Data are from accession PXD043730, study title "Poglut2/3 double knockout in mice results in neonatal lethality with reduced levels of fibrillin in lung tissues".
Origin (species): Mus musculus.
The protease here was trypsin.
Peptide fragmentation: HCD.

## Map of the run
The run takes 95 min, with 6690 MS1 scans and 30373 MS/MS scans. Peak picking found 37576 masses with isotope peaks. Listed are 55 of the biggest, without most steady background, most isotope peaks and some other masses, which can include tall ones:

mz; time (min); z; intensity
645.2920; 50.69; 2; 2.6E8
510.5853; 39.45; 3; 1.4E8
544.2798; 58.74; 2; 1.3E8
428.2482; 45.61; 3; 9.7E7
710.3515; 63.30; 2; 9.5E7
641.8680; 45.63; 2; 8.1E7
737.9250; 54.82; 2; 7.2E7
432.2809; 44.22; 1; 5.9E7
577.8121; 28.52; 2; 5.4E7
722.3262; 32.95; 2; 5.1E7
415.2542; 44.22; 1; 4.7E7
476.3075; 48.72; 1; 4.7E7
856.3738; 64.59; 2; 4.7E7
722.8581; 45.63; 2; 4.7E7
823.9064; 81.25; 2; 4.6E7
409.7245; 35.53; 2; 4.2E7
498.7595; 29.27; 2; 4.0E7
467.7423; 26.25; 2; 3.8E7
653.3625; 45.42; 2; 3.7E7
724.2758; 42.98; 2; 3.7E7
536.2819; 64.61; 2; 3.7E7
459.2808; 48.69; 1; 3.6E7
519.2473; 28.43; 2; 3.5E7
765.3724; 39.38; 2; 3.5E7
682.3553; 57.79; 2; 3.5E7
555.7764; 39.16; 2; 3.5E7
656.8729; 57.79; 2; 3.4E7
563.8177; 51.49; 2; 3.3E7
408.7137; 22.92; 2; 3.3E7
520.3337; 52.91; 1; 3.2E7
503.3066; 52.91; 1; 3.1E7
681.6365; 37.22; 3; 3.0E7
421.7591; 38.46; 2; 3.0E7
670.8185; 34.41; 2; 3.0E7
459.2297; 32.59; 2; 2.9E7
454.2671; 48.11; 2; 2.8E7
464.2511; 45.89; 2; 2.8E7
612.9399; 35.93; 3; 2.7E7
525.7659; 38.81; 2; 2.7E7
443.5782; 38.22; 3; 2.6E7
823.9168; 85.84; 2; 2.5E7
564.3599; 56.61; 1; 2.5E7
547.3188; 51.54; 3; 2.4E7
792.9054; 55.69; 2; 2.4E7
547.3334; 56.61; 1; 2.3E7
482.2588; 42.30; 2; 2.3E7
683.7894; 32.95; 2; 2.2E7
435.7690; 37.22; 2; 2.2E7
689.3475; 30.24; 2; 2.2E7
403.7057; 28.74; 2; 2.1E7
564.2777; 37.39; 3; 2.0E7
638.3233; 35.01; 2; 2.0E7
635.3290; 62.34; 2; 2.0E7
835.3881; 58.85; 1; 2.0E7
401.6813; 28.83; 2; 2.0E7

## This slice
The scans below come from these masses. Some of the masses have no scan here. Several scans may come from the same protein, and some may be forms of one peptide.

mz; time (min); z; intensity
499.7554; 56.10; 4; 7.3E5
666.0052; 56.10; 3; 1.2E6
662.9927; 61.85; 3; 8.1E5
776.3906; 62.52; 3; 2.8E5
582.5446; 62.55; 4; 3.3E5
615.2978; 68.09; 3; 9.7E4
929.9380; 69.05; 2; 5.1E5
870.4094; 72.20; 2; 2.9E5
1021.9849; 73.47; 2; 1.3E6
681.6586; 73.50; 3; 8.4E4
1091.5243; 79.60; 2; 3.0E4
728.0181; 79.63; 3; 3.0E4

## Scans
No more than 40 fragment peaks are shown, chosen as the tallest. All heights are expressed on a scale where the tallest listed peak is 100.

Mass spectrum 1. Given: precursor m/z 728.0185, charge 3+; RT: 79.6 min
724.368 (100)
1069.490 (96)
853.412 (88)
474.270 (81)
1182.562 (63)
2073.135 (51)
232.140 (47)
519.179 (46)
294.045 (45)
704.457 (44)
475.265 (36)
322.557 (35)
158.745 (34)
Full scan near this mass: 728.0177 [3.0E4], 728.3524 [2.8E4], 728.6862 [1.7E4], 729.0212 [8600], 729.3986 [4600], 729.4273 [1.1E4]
Ions assigned: 232.140 is y2 +GR, 474.270 is y4 +IE, 724.368 is y6 +SY, 853.412 is y7 +E, 1069.490 is b9, 1182.562 is b10 +L
Match: (pyro)-QVQDQTEKELFESYIEGR (confidence 90%)

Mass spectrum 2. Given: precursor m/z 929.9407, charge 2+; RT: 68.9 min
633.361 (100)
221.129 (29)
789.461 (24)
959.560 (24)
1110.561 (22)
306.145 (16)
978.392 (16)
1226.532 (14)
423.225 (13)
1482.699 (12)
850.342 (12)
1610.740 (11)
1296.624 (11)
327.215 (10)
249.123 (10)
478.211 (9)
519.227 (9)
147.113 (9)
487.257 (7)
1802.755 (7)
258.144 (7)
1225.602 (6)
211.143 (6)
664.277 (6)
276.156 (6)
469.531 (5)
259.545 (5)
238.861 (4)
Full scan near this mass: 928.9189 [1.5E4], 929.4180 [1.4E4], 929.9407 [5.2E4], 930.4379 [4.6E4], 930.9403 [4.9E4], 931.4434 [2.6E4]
Ions assigned: 147.113 is y1 +K, 276.156 is y2 +E, 423.225 is y3 +F, 633.361 is y5 +PL, 789.461 is y6 +R, 959.560 is y8 +GL, 1110.561 is y9 +C(triox), 1296.624 is y11 +AD, 1482.699 is y13 +GE, 1610.740 is y15 +GA, 249.123 is b2 +TF, 306.145 is b3 +G, 258.144 is y2-H2O, 221.129 is a2, 211.143 is internal PL, 327.215 is internal GLR, 478.211 is internal C(triox)GLR, 487.257 is internal PLFE
Match: TFGAGEADC(triox)GLRPLFEK (confidence 90%)

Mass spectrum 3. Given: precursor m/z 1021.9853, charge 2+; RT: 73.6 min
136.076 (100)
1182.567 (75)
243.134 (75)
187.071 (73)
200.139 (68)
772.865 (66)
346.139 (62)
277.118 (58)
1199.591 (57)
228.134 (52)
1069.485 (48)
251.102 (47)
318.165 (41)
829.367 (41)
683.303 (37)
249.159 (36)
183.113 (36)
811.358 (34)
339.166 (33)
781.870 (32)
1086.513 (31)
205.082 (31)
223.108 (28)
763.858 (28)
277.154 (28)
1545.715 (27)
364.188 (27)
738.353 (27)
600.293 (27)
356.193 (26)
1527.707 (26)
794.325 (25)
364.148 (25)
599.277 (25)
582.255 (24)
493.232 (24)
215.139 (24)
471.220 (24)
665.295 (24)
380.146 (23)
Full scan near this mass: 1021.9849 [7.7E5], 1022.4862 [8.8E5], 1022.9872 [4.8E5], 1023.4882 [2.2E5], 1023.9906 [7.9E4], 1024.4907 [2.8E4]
Ions assigned: 205.082 is y2 +EG, 318.165 is y3 +I, 228.134 is b2 +QV, 356.193 is b3 +Q, 471.220 is b4 +D, 599.277 is b5 +Q, 829.367 is b7 +TE, 1086.513 is b9 +KE, 1199.591 is b10 +L, 600.293 is b10++, 738.353 is b12++ +FE, 781.870 is b13++ +S, 187.071 is y2-H2O, 339.166 is b3-NH3, 582.255 is b5-NH3, 683.303 is b6-NH3, 811.358 is b7-H2O, 1069.485 is b9-NH3, 1182.567 is b10-NH3, 1545.715 is b13-NH3, 772.865 is b13-H2O++, 200.139 is a2, 215.139 is internal EL-CO, 223.108 is internal SY-CO, 243.134 is internal EL, 249.159 is internal YI-CO, 251.102 is internal SY, 277.118 is internal FE, 277.154 is internal YI, 346.139 is internal FES-H2O, 364.148 is internal FES, 364.188 is internal SYI, 380.146 is internal ESY, 493.232 is internal ESYI, 136.076 is imm. Y
Match: QVQDQTEKELFESYIEG (confidence 99%)

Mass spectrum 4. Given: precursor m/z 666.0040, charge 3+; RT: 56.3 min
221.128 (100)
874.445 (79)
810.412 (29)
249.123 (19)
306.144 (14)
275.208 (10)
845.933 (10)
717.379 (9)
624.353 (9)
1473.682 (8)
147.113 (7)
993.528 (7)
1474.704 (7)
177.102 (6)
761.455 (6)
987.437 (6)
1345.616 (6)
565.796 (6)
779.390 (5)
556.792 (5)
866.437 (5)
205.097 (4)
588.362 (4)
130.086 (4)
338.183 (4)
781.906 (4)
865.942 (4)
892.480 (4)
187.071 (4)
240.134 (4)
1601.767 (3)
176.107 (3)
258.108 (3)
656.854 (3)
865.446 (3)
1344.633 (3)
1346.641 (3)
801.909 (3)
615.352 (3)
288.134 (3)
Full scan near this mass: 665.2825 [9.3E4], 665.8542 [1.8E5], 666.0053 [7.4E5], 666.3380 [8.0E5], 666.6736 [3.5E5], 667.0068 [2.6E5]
Relative to scan 2, the neutral mass is about 137.12 Da heavier. The peaks in common include that scan's b2, b3 and y1.
Ions assigned: 147.113 is y1 +K, 275.208 is y2 +K, 761.455 is y6, 624.353 is y10++, 717.379 is y12++ +AD, 781.906 is y13++ +E, 810.412 is y14++ +G, 845.933 is y15++ +A, 874.445 is y16++ +G, 249.123 is b2 +TF, 306.144 is b3 +G, 130.086 is y1-NH3, 615.352 is y10-H2O++, 801.909 is y14-NH3++, 865.446 is y16-H2O++, 288.134 is b3-H2O, 221.128 is a2, 177.102 is internal FG-CO, 187.071 is internal GE, 205.097 is internal FG, 258.108 is internal AGE, 865.942 is y16-H2O++ M+1, 866.437 is y16-H2O++ M+2
Match: TFGAGEADC(cam)GLRPLFEKK (confidence 99%)

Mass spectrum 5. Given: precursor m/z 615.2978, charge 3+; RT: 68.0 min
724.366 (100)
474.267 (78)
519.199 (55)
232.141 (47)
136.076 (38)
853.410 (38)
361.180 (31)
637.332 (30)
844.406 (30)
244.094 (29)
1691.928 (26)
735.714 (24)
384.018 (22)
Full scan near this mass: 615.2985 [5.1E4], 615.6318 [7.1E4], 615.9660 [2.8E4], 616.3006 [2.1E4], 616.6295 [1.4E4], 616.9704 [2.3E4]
Compared with scan 1, the neutral mass is about 338.16 Da lighter. The peaks in common include that scan's y2, y4, y6 and y7. Moved by the same mass: scan 1's b10 to 844.406 (b7 here).
Ions assigned: 232.141 is y2 +GR, 361.180 is y3 +E, 474.267 is y4 +I, 637.332 is y5 +Y, 724.366 is y6 +S, 853.410 is y7 +E, 244.094 is b2 +DQ, 844.406 is b7, 136.076 is imm. Y
Match: DQTEKELFESYIEGR (confidence 99%)

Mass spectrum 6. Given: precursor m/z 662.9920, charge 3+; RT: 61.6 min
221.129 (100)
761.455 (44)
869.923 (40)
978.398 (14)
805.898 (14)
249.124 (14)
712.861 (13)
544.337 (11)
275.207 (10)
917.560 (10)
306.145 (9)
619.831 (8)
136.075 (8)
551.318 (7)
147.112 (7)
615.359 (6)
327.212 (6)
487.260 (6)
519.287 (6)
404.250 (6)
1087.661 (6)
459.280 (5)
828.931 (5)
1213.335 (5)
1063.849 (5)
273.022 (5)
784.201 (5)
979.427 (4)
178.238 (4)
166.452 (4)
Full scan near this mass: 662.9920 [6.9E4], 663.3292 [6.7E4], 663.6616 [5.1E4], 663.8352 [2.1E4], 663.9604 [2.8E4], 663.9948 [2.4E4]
Relative to scan 4, the neutral mass is about 9.04 Da lighter. Shared peaks include scan 4's b2, b3, y1, y2 and y6. Moved by the same mass, divided by the ion's charge: scan 4's y10++ to 619.831, y12++ to 712.861, y14++ to 805.898, y16++ to 869.923.
Ions assigned: 147.112 is y1 +K, 275.207 is y2 +K, 404.250 is y3 +E, 551.318 is y4 +F, 761.455 is y6 +PL, 917.560 is y7 +R, 459.280 is y7++, 1087.661 is y9 +GL, 544.337 is y9++, 619.831 is y10++ +C(triox), 712.861 is y12++ +AD, 805.898 is y14++ +GE, 869.923 is y16++ +GA, 249.124 is b2 +TF, 306.145 is b3 +G, 221.129 is a2, 327.212 is internal GLR
Match: TFGAGEADC(triox)GLRPLFEKK (confidence 90%)

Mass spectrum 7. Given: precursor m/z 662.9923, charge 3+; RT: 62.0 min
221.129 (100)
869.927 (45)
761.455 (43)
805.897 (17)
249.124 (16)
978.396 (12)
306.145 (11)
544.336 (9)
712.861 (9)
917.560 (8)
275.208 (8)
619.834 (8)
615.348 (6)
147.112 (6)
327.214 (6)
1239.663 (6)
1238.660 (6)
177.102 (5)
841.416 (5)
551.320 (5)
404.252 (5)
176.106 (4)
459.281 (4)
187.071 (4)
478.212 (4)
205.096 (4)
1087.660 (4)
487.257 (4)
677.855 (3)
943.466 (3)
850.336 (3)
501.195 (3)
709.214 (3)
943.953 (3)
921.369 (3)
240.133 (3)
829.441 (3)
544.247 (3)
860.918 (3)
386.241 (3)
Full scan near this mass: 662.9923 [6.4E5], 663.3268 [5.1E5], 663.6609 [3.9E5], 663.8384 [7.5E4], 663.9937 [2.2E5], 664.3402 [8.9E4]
Same precursor as scan 6 and at about the same time. Recurring here: scan 6's y7, y7++, y9, y9++, y10++, y12++, y14++ and y16++.
Ions assigned: 147.112 is y1 +K, 275.208 is y2 +K, 404.252 is y3 +E, 551.320 is y4 +F, 761.455 is y6 +PL, 917.560 is y7 +R, 459.281 is y7++, 1087.660 is y9 +GL, 544.336 is y9++, 1238.660 is y10 +C(triox), 619.834 is y10++, 712.861 is y12++ +AD, 805.897 is y14++ +GE, 841.416 is y15++ +A, 869.927 is y16++ +G, 943.466 is y17++ +F, 249.124 is b2 +TF, 306.145 is b3 +G, 386.241 is y3-H2O, 860.918 is y16-H2O++, 221.129 is a2, 177.102 is internal FG-CO, 187.071 is internal GE, 205.096 is internal FG, 327.214 is internal GLR, 478.212 is internal C(triox)GLR, 487.257 is internal PLFE, 615.348 is internal PLFEK, 1239.663 is y10 M+1
Match: TFGAGEADC(triox)GLRPLFEKK (confidence 90%)

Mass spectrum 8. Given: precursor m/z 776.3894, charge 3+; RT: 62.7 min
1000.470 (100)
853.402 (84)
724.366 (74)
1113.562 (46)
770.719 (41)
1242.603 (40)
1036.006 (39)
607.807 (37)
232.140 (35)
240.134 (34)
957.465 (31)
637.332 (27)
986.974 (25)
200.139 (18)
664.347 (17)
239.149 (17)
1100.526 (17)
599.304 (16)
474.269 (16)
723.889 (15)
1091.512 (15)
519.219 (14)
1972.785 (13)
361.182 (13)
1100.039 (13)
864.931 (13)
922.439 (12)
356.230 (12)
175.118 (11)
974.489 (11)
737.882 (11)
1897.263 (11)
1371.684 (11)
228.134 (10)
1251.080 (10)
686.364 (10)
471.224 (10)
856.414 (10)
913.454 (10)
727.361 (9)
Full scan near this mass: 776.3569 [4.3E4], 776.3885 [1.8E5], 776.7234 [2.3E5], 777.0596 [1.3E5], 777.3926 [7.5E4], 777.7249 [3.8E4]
Against scan 5, this peptide measures about 483.27 Da heavier. The peaks in common include that scan's y2, y3, y4, y5, y6 and y7. Moved by the same mass: scan 5's b2 to 727.361 (b6 here).
Ions assigned: 175.118 is y1 +R, 232.140 is y2 +G, 361.182 is y3 +E, 474.269 is y4 +I, 637.332 is y5 +Y, 724.366 is y6 +S, 853.402 is y7 +E, 1000.470 is y8 +F, 1113.562 is y9 +L, 1242.603 is y10 +E, 864.931 is y14++, 922.439 is y15++ +D, 1036.006 is y17++ +VQ, 1100.039 is y18++ +Q, 356.230 is b3 +KQV, 727.361 is b6 +QDQ, 957.465 is b8 +TE, 607.807 is b10++ +KE, 664.347 is b11++ +L, 737.882 is b12++ +F, 856.414 is y14-NH3++, 1091.512 is y18-NH3++, 239.149 is b2-H2O, 240.134 is b2-NH3, 770.719 is p-NH3+++, 200.139 is internal QV-CO, 228.134 is internal QV, 471.224 is internal QVQD
Match: KQVQDQTEKELFESYIEGR (confidence 99%)

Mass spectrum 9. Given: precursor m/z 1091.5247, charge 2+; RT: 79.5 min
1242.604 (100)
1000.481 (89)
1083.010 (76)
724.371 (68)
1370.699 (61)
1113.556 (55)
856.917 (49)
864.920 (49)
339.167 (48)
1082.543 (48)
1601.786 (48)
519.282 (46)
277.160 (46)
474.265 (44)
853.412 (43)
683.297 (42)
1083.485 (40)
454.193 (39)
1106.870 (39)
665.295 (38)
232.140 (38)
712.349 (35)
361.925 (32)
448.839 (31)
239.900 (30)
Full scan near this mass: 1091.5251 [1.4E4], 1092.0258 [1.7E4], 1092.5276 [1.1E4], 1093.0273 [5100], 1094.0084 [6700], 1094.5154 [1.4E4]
Same neutral mass as scan 1, in a different charge state and at about the same time. Shared peaks include scan 1's y2, y4, y6 and y7.
Ions assigned: 232.140 is y2 +GR, 474.265 is y4 +IE, 724.371 is y6 +SY, 853.412 is y7 +E, 1000.481 is y8 +F, 1113.556 is y9 +L, 1242.604 is y10 +E, 1370.699 is y11 +K, 864.920 is y14++ +QTE, 339.167 is b3 +(pyro)-QVQ, 454.193 is b4 +D, 683.297 is b6 +QT, 665.295 is b6-H2O, 1083.010 is p-NH3++
Match: (pyro)-QVQDQTEKELFESYIEGR (confidence 99%)

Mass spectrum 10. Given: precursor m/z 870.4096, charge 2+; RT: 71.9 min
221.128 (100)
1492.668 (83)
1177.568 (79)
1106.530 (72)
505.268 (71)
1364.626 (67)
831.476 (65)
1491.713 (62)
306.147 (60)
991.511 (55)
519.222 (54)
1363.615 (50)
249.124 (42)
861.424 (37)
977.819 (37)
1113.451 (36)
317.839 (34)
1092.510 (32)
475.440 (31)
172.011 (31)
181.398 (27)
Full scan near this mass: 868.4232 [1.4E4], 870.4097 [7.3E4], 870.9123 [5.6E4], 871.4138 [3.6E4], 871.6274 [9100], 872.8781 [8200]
Against scan 4, the neutral mass is about 256.19 Da lighter. Recurring here: that scan's b2 and b3. Moved by the same mass: that scan's y6 to 505.268 (y4 here).
Ions assigned: 505.268 is y4, 831.476 is y7 +GLR, 991.511 is y8 +C(cam), 1106.530 is y9 +D, 1177.568 is y10 +A, 1363.615 is y12 +GE, 1491.713 is y14 +GA, 249.124 is b2 +TF, 306.147 is b3 +G, 221.128 is a2, 1364.626 is y12 M+1
Match: TFGAGEADC(cam)GLRPLFE (confidence 99%)

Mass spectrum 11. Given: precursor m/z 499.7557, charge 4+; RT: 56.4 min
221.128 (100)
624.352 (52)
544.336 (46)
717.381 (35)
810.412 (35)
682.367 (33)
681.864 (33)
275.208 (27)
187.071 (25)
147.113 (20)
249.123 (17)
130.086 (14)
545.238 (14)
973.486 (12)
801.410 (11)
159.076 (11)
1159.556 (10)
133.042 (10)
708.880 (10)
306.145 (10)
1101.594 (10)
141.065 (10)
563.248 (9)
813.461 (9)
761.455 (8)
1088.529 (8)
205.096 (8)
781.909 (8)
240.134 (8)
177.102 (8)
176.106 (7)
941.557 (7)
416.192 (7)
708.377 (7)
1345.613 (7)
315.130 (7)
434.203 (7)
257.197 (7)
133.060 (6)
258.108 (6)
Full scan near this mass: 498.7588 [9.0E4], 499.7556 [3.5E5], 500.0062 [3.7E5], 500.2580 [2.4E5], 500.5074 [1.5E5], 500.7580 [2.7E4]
The same neutral mass as scan 4, in a different charge state and at about the same time. The peaks in common include scan 4's b3, y1, y2, y6, y10++, y12++, y13++ and y14++.
Ions assigned: 147.113 is y1 +K, 275.208 is y2 +K, 761.455 is y6, 544.336 is y9++ +GLR, 624.352 is y10++ +C(cam), 681.864 is y11++ +D, 717.381 is y12++ +A, 781.909 is y13++ +E, 810.412 is y14++ +G, 249.123 is b2 +TF, 306.145 is b3 +G, 434.203 is b5 +AG, 563.248 is b6 +E, 130.086 is y1-NH3, 257.197 is y2-H2O, 708.377 is y12-H2O++, 801.410 is y14-H2O++, 416.192 is b5-H2O, 545.238 is b6-H2O, 221.128 is a2, 159.076 is internal GE-CO, 177.102 is internal FG-CO, 187.071 is internal GE, 205.096 is internal FG, 258.108 is internal AGE, 315.130 is internal GAGE, 133.042 is imm. C(cam), 682.367 is y11++ M+1, 708.880 is y12-H2O++ M+1
Match: TFGAGEADC(cam)GLRPLFEKK (confidence 99%)

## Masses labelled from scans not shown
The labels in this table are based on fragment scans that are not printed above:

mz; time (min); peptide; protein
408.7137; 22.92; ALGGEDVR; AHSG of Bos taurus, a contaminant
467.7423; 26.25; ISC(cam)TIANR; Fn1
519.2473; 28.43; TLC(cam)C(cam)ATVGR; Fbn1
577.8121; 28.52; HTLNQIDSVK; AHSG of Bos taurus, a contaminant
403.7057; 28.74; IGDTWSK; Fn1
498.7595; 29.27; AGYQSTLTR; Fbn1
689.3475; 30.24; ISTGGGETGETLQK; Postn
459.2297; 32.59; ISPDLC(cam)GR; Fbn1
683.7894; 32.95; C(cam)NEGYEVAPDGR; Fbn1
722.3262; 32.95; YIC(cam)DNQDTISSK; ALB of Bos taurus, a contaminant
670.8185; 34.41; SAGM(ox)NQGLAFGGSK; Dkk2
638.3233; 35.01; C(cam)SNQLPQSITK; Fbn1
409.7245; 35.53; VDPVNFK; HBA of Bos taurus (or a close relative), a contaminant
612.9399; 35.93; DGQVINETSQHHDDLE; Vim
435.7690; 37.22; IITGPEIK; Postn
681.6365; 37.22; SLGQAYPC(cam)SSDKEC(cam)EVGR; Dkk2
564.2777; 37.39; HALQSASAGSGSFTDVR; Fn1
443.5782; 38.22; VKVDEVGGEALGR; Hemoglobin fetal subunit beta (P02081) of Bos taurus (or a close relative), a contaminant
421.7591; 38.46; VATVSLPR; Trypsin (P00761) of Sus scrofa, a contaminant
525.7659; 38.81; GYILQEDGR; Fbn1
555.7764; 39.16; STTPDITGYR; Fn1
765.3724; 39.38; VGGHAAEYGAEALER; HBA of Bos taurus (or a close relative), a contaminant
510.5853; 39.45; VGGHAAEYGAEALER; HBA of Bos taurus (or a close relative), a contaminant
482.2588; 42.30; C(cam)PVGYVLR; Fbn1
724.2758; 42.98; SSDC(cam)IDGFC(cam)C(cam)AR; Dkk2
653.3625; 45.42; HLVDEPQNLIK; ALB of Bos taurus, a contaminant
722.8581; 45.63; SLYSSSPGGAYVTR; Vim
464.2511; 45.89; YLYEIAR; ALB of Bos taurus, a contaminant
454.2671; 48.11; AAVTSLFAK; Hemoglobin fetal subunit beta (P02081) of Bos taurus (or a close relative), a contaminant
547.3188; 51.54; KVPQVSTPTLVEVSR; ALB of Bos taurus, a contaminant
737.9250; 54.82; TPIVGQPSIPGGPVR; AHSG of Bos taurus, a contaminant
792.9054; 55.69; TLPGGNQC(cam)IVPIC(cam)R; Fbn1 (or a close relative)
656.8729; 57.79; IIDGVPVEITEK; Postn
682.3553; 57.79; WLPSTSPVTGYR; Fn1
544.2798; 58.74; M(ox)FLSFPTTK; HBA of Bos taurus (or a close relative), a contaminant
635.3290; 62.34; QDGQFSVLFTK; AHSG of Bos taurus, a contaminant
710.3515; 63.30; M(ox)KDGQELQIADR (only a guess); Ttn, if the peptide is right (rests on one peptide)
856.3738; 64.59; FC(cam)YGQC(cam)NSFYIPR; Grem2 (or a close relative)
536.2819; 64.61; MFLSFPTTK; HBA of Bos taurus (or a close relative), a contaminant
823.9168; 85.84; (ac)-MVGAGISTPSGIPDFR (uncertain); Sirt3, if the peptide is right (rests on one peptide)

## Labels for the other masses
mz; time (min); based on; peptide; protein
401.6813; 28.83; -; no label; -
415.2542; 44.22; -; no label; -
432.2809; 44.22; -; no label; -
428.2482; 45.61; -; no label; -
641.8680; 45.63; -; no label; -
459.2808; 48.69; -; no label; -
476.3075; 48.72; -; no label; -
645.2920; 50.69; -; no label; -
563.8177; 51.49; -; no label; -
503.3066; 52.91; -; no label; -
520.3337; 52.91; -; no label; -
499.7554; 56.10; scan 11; TFGAGEADC(cam)GLRPLFEKK; F2 of Bos taurus, a contaminant
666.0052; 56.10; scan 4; TFGAGEADC(cam)GLRPLFEKK; F2 of Bos taurus, a contaminant
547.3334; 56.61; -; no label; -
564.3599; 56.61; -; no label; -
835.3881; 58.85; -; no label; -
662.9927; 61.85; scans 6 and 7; TFGAGEADC(triox)GLRPLFEKK; F2 of Bos taurus, a contaminant
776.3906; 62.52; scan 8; KQVQDQTEKELFESYIEGR; F2 of Bos taurus, a contaminant
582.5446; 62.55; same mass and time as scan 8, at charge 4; KQVQDQTEKELFESYIEGR; F2 of Bos taurus, a contaminant
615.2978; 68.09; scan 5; DQTEKELFESYIEGR; F2 of Bos taurus, a contaminant
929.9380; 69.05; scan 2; TFGAGEADC(triox)GLRPLFEK; F2 of Bos taurus, a contaminant
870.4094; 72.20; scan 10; TFGAGEADC(cam)GLRPLFE; F2 of Bos taurus, a contaminant
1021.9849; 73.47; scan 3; QVQDQTEKELFESYIEG; F2 of Bos taurus, a contaminant
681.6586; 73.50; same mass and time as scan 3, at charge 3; QVQDQTEKELFESYIEG; F2 of Bos taurus, a contaminant
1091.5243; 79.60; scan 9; (pyro)-QVQDQTEKELFESYIEGR; F2 of Bos taurus, a contaminant
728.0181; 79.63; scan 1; (pyro)-QVQDQTEKELFESYIEGR; F2 of Bos taurus, a contaminant
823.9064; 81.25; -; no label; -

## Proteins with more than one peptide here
- Scans 1, 2, 3, 4, 5, 6, 7, 8, 9, 10 and 11: 7 peptides of Prothrombin (F2, P00735, Bos taurus), a common contaminant. These scans cover residues 331-366 of its 625 residues.